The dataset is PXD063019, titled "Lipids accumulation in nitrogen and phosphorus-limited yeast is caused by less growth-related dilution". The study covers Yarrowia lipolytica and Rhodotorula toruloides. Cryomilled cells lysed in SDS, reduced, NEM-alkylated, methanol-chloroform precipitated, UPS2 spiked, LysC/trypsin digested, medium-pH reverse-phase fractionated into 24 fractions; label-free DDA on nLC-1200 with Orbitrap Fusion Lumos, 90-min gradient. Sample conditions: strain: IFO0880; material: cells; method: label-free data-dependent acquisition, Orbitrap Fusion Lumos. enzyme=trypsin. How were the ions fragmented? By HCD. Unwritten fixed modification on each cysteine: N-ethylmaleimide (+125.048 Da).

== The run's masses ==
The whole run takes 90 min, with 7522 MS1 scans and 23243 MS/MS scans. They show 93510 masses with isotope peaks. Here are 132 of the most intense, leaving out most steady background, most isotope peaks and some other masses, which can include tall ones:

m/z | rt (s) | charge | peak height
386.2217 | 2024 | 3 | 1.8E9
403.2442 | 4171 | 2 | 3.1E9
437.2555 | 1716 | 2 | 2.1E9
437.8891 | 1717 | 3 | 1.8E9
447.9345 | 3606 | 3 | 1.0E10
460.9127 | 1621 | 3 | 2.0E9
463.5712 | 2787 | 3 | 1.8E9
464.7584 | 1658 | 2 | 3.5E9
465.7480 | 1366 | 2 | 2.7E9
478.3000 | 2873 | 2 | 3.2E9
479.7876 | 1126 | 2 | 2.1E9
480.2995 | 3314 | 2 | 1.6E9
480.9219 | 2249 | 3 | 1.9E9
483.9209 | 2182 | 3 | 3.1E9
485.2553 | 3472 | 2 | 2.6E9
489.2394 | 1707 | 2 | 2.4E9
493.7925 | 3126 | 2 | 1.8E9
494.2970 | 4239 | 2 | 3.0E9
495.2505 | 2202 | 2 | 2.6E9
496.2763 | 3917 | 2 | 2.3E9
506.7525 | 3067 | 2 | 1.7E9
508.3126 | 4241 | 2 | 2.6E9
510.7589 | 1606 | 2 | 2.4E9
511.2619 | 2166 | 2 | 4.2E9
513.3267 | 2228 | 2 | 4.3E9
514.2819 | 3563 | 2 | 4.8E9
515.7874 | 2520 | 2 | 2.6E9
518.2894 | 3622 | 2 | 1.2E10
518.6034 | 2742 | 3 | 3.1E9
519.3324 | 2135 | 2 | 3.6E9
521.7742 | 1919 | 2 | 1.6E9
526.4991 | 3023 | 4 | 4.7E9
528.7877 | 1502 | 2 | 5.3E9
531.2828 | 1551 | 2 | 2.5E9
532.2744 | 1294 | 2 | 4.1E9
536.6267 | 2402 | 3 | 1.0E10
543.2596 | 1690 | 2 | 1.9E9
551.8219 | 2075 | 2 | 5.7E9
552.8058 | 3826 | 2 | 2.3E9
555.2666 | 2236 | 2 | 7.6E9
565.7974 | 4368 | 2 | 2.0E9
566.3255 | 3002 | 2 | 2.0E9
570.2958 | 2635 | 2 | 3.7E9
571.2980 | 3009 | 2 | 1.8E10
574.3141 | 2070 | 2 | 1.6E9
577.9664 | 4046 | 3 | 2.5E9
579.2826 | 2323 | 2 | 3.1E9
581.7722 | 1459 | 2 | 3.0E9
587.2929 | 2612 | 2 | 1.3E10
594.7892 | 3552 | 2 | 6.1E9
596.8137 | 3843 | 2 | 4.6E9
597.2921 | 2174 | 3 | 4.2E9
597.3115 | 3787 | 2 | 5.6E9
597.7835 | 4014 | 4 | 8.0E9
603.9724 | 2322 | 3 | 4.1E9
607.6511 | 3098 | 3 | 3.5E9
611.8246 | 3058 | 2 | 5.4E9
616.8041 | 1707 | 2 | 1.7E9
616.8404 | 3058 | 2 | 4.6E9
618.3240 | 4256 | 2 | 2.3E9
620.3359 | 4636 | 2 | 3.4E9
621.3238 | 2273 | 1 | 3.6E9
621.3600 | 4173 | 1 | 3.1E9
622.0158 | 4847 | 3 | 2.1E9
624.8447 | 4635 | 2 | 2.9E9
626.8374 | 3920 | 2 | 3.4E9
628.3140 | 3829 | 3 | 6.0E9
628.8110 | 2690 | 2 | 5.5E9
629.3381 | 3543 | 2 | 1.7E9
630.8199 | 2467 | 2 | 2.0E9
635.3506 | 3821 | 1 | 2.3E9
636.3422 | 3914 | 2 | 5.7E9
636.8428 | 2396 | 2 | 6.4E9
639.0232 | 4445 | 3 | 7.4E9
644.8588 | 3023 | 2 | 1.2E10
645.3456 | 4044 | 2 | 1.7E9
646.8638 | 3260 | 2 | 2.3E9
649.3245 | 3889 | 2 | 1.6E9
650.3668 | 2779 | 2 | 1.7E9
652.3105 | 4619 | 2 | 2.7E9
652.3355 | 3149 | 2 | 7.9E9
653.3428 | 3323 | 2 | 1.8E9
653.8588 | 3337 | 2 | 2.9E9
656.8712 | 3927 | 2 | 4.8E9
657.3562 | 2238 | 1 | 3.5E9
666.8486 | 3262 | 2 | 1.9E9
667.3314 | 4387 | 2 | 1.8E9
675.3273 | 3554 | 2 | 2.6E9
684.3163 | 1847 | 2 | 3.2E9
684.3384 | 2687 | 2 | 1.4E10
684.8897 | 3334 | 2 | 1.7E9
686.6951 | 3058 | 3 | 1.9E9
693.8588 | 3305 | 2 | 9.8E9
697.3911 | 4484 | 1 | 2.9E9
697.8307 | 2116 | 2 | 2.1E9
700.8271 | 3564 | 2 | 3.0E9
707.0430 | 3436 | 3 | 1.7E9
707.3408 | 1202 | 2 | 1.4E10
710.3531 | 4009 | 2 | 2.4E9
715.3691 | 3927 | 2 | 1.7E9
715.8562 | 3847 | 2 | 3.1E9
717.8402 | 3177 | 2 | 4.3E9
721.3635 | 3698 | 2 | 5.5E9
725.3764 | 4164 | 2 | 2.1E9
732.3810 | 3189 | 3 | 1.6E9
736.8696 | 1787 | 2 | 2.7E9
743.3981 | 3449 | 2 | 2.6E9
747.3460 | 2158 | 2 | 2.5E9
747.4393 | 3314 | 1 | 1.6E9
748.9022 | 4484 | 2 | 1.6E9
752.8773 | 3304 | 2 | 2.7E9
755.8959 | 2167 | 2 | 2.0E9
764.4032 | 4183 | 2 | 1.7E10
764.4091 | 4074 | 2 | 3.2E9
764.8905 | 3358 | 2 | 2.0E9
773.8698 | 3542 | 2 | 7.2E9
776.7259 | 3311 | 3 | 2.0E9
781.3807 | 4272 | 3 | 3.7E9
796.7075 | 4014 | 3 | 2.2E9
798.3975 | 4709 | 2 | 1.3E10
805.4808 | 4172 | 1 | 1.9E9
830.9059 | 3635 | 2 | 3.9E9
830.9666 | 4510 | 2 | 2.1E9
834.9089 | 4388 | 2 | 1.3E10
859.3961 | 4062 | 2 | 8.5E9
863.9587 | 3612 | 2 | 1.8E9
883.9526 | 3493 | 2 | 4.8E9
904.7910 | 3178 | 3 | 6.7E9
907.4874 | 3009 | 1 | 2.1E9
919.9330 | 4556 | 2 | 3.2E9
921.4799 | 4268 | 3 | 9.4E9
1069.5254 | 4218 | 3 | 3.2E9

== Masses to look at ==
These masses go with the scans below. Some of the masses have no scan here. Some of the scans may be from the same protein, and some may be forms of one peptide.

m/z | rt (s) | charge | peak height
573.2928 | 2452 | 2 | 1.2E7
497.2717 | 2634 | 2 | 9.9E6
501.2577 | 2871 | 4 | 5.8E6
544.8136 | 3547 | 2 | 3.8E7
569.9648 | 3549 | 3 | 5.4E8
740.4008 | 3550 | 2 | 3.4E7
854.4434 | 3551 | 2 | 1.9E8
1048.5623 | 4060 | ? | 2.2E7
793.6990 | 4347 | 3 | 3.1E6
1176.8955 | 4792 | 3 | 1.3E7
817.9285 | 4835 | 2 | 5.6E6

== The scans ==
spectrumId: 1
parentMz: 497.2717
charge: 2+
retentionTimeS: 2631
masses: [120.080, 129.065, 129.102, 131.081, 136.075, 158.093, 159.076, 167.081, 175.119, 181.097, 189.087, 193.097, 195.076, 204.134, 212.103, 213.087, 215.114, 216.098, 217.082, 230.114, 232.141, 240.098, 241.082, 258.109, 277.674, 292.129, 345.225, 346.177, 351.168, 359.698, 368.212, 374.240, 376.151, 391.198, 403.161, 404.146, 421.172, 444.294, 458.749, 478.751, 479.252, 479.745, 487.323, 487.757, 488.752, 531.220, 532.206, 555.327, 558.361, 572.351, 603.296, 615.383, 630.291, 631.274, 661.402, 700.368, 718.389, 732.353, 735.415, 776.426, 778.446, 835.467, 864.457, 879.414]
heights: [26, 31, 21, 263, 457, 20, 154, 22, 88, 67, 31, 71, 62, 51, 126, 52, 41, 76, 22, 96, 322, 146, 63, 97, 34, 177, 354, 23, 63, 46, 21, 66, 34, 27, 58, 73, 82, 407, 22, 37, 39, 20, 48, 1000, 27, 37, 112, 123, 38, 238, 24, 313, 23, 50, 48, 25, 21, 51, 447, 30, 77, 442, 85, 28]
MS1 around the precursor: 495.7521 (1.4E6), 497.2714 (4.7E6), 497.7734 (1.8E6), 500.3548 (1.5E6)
Fragment assignments:
204.134,y2
374.240,y4
487.323,y5
558.361,y6
615.383,y7
778.446,y8
835.467,y9
159.076,b2
216.098,b3
129.102,y1-H2O
131.081,a2
292.129,int AGY
136.075,imm(Y)
Peptide: SAGYGALGLGK
Confidence: 99%
Protein: BY PROTMAP: gi|342320765|gb|EGU12704.1| putative Uvb-resistance protein uvr8 [Rhodotorula glutinis ATCC 204091] (FGENESH: predicted gene_1.452, A0A0K3CBS2)

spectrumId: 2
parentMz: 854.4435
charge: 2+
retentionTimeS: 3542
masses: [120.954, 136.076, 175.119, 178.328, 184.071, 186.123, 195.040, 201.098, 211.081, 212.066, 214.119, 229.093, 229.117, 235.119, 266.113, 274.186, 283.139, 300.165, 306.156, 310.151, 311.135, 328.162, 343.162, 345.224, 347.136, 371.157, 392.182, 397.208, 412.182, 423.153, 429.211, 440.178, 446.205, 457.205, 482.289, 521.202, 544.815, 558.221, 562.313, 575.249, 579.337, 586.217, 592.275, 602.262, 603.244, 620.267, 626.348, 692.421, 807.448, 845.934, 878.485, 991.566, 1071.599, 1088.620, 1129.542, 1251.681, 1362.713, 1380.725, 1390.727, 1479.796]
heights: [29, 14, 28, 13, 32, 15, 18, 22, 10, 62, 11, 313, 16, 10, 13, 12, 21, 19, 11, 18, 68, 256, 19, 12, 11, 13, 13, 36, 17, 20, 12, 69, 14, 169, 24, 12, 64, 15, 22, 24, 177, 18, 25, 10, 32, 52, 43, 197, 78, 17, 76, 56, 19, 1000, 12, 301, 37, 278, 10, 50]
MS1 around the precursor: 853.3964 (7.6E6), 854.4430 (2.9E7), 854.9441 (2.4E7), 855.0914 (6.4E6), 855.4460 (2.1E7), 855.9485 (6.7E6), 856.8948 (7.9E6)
Fragment assignments:
175.119,y1
274.186,y2
345.224,y3
482.289,y4
579.337,y5
692.421,y6
807.448,y7
878.485,y8
991.566,y9
1088.620,y10
544.815,y10^2+
1251.681,y11
626.348,y11^2+
1380.725,y12
1479.796,y13
229.093,b2
328.162,b3
457.205,b4
620.267,b5
1129.542,b10
562.313,y5-NH3
1071.599,y10-NH3
1362.713,y12-H2O
211.081,b2-H2O
212.066,b2-NH3
310.151,b3-H2O
311.135,b3-NH3
440.178,b4-NH3
602.262,b5-H2O
603.244,b5-NH3
201.098,a2
300.165,a3
429.211,a4
592.275,a5
845.934,prec-NH3^2+
186.123,int NV-CO
214.119,int NV
229.117,int VE
235.119,int PH
306.156,int PHA
343.162,int NVE
392.182,int VEY
397.208,int PLAD
136.076,imm(Y)
Peptide: NNVEYPLADIPHAVR
Confidence: 99%
Protein: Copper radical oxidase (FGENESH: predicted gene_8.361, A0A0K3CJF1)

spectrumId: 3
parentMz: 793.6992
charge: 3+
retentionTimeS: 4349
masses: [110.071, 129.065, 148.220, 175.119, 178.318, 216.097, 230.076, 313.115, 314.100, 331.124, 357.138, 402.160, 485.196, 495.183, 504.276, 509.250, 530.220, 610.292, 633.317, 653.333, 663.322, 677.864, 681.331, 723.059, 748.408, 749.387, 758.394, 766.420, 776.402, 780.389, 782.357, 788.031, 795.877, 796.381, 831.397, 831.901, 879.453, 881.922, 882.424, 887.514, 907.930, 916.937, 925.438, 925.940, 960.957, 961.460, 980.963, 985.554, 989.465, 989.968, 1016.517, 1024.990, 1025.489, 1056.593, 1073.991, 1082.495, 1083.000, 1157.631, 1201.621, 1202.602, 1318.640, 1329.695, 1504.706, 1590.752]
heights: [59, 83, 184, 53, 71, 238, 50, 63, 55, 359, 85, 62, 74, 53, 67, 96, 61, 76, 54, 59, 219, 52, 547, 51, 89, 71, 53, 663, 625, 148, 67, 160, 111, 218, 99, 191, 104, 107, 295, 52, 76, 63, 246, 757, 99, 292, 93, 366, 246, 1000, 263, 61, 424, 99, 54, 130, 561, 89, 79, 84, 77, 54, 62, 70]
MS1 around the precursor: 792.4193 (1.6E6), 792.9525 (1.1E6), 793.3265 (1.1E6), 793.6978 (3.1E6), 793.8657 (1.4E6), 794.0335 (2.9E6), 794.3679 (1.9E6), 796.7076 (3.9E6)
Fragment assignments:
175.119,y1
504.276,y4
633.317,y5
780.389,y6
879.453,y7
1016.517,y8
1202.602,y10
1590.752,y13
795.877,y13^2+
831.397,y14^2+
881.922,y15^2+
925.438,y16^2+
960.957,y17^2+
989.465,y18^2+
1024.990,y19^2+
1082.495,y20^2+
216.097,b2
331.124,b3
402.160,b4
530.220,b6
980.963,y18-NH3^2+
1073.991,y20-NH3^2+
313.115,b3-H2O
314.100,b3-NH3
788.031,prec-NH3^3+
110.071,imm(H)
831.901,y14^2+ isotope
Peptide: TNDAGASTASWDSVHVFESLER
Confidence: 99%
Protein: F-actin-capping protein subunit beta (FGENESH: predicted gene_10.7, A0A0K3CI44)

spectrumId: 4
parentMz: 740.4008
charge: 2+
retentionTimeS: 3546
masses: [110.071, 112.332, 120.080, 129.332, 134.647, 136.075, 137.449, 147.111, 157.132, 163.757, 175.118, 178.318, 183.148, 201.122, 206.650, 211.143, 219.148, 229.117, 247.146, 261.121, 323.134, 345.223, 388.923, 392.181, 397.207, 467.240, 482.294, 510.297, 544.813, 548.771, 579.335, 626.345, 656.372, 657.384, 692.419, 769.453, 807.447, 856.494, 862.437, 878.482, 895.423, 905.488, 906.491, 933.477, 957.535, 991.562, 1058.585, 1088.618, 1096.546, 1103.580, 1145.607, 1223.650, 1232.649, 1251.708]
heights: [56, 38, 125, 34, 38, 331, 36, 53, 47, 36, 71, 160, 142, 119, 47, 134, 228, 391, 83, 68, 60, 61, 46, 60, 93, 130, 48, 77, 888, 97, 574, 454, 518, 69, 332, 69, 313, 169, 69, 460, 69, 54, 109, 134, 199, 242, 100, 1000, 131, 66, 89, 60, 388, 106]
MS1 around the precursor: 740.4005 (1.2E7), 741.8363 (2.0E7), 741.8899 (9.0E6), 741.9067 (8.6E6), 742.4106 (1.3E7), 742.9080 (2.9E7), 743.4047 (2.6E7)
Relative to scan 2, this peptide measures about 228.09 Da lighter. The two peak together, so the shorter may have broken off the longer in the ion source. The peaks in common include scan 2's y5, y6, y7, y8, y9, y10, y10^2+ and y11^2+. Moved by the same mass: that scan's b4 to 229.117 (b2 here), b5 to 392.181 (b3 here).
Fragment assignments:
175.118,y1
345.223,y3
579.335,y5
692.419,y6
807.447,y7
878.482,y8
991.562,y9
1088.618,y10
544.813,y10^2+
626.345,y11^2+
229.117,b2
392.181,b3
201.122,a2
183.148,int PL-CO
211.143,int PL
261.121,int YP
397.207,int PLAD
110.071,imm(H)
136.075,imm(Y)
Peptide: VEYPLADIPHAVR
Confidence: 99%
Protein: Copper radical oxidase (FGENESH: predicted gene_8.361, A0A0K3CJF1)

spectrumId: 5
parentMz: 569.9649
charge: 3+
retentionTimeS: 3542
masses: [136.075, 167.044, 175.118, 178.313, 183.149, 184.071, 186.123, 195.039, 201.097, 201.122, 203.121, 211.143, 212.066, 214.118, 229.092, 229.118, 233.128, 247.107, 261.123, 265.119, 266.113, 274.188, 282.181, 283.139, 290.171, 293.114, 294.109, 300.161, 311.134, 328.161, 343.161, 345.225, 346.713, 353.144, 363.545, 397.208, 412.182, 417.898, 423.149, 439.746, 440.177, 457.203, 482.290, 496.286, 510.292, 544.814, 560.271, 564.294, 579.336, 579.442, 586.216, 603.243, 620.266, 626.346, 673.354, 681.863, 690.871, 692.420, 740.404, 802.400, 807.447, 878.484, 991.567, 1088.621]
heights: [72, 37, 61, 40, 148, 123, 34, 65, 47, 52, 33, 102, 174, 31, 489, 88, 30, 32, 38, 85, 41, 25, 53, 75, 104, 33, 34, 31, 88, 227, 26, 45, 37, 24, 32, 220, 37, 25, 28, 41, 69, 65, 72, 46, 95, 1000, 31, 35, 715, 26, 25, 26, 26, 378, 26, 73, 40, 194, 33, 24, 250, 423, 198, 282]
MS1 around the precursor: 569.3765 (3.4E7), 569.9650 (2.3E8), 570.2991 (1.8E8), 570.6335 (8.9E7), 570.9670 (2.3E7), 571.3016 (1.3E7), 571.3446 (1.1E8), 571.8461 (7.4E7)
Same neutral mass as scan 2, at another charge and at about the same time. Shared peaks include that scan's y5, y6, y7, y8, y9, y10, y10^2+ and y11^2+.
Fragment assignments:
175.118,y1
274.188,y2
345.225,y3
579.336,y5
290.171,y5^2+
692.420,y6
346.713,y6^2+
807.447,y7
878.484,y8
439.746,y8^2+
991.567,y9
496.286,y9^2+
1088.621,y10
544.814,y10^2+
626.346,y11^2+
690.871,y12^2+
740.404,y13^2+
229.092,b2
328.161,b3
457.203,b4
620.266,b5
681.863,y12-H2O^2+
212.066,b2-NH3
311.134,b3-NH3
440.177,b4-NH3
603.243,b5-NH3
201.097,a2
564.294,prec-NH3^3+
183.149,int PL-CO
186.123,int NV-CO
201.122,int VE-CO
211.143,int PL
214.118,int NV
229.118,int VE
233.128,int YP-CO
261.123,int YP
265.119,int EY-CO
282.181,int PLA
293.114,int EY
343.161,int NVE
397.208,int PLAD
510.292,int PLADI
136.075,imm(Y)
Peptide: NNVEYPLADIPHAVR
Confidence: 99%
Protein: Copper radical oxidase (FGENESH: predicted gene_8.361, A0A0K3CJF1)

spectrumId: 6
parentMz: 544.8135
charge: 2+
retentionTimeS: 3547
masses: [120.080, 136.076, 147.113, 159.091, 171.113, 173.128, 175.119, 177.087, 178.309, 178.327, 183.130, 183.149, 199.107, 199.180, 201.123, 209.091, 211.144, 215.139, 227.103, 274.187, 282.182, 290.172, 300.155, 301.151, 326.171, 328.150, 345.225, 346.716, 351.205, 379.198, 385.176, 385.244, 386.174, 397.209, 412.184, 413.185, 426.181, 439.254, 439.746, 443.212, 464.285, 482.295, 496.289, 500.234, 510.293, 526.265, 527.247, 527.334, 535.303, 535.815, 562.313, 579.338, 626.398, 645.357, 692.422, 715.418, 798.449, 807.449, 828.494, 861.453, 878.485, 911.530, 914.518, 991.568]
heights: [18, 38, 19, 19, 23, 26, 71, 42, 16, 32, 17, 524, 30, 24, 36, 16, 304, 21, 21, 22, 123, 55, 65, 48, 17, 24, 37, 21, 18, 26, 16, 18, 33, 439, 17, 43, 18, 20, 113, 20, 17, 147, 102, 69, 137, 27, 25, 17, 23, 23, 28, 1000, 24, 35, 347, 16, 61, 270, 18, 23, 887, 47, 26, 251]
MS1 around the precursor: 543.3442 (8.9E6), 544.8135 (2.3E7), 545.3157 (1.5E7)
Compared with scan 4, this peptide measures about 391.17 Da lighter. Shared peaks include that scan's y1, y3, y5, y6, y7, y8 and y9.
Fragment assignments:
175.119,y1
274.187,y2
345.225,y3
579.338,y5
290.172,y5^2+
692.422,y6
346.716,y6^2+
807.449,y7
878.485,y8
439.746,y8^2+
991.568,y9
496.289,y9^2+
211.144,b2
282.182,b3
397.209,b4
510.293,b5
914.518,b9
562.313,y5-NH3
861.453,y8-NH3
379.198,b4-H2O
183.149,a2
482.295,a5
535.815,prec-H2O^2+
171.113,int AV
300.155,int LAD
326.171,int DIP
Peptide: PLADIPHAVR
Confidence: 99%
Protein: Copper radical oxidase (FGENESH: predicted gene_8.361, A0A0K3CJF1)

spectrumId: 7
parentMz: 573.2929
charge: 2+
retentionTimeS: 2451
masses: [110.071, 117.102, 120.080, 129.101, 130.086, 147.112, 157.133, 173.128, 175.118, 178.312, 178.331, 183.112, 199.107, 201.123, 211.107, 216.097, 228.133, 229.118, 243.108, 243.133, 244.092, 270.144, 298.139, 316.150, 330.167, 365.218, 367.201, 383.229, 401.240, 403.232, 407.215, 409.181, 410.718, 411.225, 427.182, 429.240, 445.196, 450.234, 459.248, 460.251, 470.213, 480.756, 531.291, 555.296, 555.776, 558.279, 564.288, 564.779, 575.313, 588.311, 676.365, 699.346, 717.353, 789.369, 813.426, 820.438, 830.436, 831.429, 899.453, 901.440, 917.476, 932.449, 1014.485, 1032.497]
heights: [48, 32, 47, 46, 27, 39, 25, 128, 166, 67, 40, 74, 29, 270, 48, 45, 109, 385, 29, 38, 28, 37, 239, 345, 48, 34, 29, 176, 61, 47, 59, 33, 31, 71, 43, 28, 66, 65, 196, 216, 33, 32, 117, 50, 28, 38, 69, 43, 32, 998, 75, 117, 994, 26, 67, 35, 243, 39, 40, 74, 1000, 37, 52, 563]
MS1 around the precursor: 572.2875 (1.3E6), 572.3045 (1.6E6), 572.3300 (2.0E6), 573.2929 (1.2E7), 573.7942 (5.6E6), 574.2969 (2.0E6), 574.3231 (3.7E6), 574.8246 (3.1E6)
Fragment assignments:
175.118,y1
403.232,y3
460.251,y4
531.291,y5
588.311,y6
717.353,y7
830.436,y8
917.476,y9
1032.497,y10
229.118,b2
316.150,b3
429.240,b4
558.279,b5
699.346,y7-H2O
407.215,y8-NH3^2+
899.453,y9-H2O
450.234,y9-H2O^2+
1014.485,y10-H2O
211.107,b2-H2O
298.139,b3-H2O
411.225,b4-H2O
201.123,a2
401.240,a4
564.288,prec-H2O^2+
564.779,prec-NH3^2+
243.133,int LE
330.167,int SLE
445.196,int DSLE
Peptide: IDSLEGAGIDR
Confidence: 99%
Protein: BY PROTMAP: gi|342320765|gb|EGU12704.1| putative Uvb-resistance protein uvr8 [Rhodotorula glutinis ATCC 204091] (FGENESH: predicted gene_1.452, A0A0K3CBS2)

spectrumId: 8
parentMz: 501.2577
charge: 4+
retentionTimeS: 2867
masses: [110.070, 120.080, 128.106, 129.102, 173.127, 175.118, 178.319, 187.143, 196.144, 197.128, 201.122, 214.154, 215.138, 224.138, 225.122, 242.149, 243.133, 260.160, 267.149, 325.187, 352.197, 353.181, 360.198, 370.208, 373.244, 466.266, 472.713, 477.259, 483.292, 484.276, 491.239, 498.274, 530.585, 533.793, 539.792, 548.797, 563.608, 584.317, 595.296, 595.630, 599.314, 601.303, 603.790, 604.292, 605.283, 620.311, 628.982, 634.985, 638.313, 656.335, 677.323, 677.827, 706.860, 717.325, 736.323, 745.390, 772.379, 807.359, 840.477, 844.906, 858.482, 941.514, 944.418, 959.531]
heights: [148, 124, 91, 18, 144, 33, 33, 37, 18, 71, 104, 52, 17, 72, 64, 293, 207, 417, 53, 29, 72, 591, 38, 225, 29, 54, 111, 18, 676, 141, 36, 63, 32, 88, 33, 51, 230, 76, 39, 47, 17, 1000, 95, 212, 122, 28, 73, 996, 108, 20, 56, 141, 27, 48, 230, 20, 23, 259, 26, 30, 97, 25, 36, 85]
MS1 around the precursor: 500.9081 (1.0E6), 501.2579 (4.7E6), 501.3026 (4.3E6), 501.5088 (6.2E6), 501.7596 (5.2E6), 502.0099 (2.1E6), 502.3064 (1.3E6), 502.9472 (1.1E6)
Fragment assignments:
175.118,y1
360.198,y3
491.239,y4
605.283,y5
736.323,y6
807.359,y7
944.418,y8
472.713,y8^2+
717.325,y13^2+
530.585,y14^3+
844.906,y15^2+
563.608,y15^3+
601.303,y16^3+
634.985,y17^3+
201.122,b2
173.127,a2
187.143,int TL-CO
197.128,int TL-H2O
215.138,int TL
110.070,imm(H)
120.080,imm(F)
Peptide: VTLVRPGFSTHAMNMGQR
Confidence: 99%
Protein: Copper radical oxidase (FGENESH: predicted gene_8.361, A0A0K3CJF1)

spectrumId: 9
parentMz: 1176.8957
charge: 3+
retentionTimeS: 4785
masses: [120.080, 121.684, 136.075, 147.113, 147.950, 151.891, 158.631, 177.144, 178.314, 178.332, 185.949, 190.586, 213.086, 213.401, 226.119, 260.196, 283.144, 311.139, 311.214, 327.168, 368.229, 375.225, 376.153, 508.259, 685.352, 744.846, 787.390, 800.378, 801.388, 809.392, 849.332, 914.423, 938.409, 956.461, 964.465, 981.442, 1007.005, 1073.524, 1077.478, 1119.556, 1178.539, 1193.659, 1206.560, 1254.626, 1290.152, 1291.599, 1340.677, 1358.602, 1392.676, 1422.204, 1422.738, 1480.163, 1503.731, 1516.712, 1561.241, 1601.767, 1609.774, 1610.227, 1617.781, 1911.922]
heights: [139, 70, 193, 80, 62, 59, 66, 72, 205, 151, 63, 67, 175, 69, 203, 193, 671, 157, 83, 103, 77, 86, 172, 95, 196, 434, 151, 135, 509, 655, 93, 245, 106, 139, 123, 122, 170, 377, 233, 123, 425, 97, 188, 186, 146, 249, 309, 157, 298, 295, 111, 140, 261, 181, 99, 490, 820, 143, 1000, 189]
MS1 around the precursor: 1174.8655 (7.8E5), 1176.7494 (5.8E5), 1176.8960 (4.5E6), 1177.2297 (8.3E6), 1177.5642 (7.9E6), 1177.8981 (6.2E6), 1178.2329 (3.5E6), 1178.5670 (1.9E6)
Fragment assignments:
147.113,y1
260.196,y2
375.225,y3
685.352,y5
800.378,y6
914.423,y8
1077.478,y9
1178.539,y10
1392.676,y12
1617.781,y14
809.392,y14^2+
1007.005,y18^2+
1254.626,y22^2+
1290.152,y23^2+
1340.677,y24^2+
1422.204,y25^2+
1503.731,y26^2+
1561.241,y27^2+
1609.774,y28^2+
1073.524,y28^3+
311.139,b2
849.332,b6
1291.599,b10
1516.712,b12
1911.922,b16
956.461,b16^2+
1119.556,b19^2+
283.144,a2
213.086,int PD
226.119,int PQ
327.168,int PQT
376.153,int YPD
120.080,imm(F)
136.075,imm(Y)
Peptide: FYPDYYTANRPQPQGIPQTLTYGGDYFDIK
Confidence: 99%
Protein: Copper radical oxidase (FGENESH: predicted gene_8.361, A0A0K3CJF1)

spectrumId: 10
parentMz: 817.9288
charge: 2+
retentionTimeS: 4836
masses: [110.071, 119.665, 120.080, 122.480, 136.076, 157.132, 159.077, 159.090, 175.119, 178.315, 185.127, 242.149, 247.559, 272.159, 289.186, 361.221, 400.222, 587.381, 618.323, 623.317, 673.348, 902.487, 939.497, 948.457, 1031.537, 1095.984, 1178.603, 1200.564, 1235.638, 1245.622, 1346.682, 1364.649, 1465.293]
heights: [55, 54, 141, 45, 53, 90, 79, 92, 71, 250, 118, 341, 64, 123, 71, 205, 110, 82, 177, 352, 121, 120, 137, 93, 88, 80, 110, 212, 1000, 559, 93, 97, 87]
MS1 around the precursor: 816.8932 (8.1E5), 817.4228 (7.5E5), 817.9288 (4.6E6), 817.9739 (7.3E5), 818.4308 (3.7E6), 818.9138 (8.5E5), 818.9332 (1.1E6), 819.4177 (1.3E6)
Fragment assignments:
175.119,y1
361.221,y3
587.381,y5
902.487,y8
1031.537,y9
1178.603,y10
1235.638,y11
618.323,y11^2+
1364.649,y12
1346.682,y12-H2O
120.080,imm(F)
Peptide: GLVEGFEGEEILSVR isolated at M+1
Confidence: 99%
Protein: BY PROTMAP: gi|342320765|gb|EGU12704.1| putative Uvb-resistance protein uvr8 [Rhodotorula glutinis ATCC 204091] (FGENESH: predicted gene_1.452, A0A0K3CBS2)

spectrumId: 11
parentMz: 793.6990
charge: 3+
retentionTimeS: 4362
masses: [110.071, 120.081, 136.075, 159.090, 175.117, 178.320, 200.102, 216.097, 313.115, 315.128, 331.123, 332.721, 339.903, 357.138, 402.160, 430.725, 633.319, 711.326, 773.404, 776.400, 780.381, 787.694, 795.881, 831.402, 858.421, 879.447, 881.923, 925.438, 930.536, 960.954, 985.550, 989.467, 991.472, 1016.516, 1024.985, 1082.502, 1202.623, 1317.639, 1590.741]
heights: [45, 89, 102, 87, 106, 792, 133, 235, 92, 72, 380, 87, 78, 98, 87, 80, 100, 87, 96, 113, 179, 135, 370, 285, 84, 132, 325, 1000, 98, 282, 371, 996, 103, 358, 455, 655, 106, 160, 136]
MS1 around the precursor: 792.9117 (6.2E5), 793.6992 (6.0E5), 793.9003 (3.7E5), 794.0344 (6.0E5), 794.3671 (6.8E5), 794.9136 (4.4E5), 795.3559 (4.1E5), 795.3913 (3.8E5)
The same precursor as scan 3 and at about the same time. Shared peaks include that scan's y13^2+, y14^2+, y15^2+, y16^2+, y17^2+, y18^2+, y19^2+ and y20^2+.
Fragment assignments:
175.117,y1
633.319,y5
780.381,y6
879.447,y7
1016.516,y8
1202.623,y10
1317.639,y11
1590.741,y13
795.881,y13^2+
831.402,y14^2+
881.923,y15^2+
925.438,y16^2+
960.954,y17^2+
989.467,y18^2+
1024.985,y19^2+
1082.502,y20^2+
216.097,b2
331.123,b3
402.160,b4
313.115,b3-H2O
787.694,prec-H2O^3+
200.102,int AGA
315.128,int DAGA
110.071,imm(H)
120.081,imm(F)
159.090,imm(W)
Peptide: TNDAGASTASWDSVHVFESLER
Confidence: 99%
Protein: F-actin-capping protein subunit beta (FGENESH: predicted gene_10.7, A0A0K3CI44)

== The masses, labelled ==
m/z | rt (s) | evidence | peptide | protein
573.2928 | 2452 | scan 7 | IDSLEGAGIDR | BY PROTMAP: gi|342320765|gb|EGU12704.1| putative Uvb-resistance protein uvr8 [Rhodotorula glutinis ATCC 204091] (A0A0K3CBS2)
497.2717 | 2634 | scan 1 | SAGYGALGLGK | BY PROTMAP: gi|342320765|gb|EGU12704.1| putative Uvb-resistance protein uvr8 [Rhodotorula glutinis ATCC 204091] (A0A0K3CBS2)
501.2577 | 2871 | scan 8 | VTLVRPGFSTHAMNMGQR | Copper radical oxidase (A0A0K3CJF1)
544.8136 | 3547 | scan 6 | PLADIPHAVR | Copper radical oxidase (A0A0K3CJF1)
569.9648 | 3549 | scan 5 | NNVEYPLADIPHAVR | Copper radical oxidase (A0A0K3CJF1)
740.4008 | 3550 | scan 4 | VEYPLADIPHAVR | Copper radical oxidase (A0A0K3CJF1)
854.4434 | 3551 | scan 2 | NNVEYPLADIPHAVR | Copper radical oxidase (A0A0K3CJF1)
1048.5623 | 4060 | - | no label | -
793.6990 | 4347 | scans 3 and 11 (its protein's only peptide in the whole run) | TNDAGASTASWDSVHVFESLER | F-actin-capping protein subunit beta (A0A0K3CI44) (rests on one peptide)
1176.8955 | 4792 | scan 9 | FYPDYYTANRPQPQGIPQTLTYGGDYFDIK | Copper radical oxidase (A0A0K3CJF1)
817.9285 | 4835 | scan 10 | GLVEGFEGEEILSVR isolated at M+1 | BY PROTMAP: gi|342320765|gb|EGU12704.1| putative Uvb-resistance protein uvr8 [Rhodotorula glutinis ATCC 204091] (A0A0K3CBS2)

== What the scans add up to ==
- Scans 1, 7 and 10: 3 peptides of BY PROTMAP: gi|342320765|gb|EGU12704.1| putative Uvb-resistance protein uvr8 [Rhodotorula glutinis ATCC 204091] (FGENESH: predicted gene_1.452, A0A0K3CBS2). These scans cover residues 121-135, 353-363 and 374-384 of its 492 residues.
- Scans 2, 4, 5, 6, 8 and 9: 5 peptides of Copper radical oxidase (FGENESH: predicted gene_8.361, A0A0K3CJF1). These scans cover residues 250-264, 449-478 and 495-512 of its 658 residues.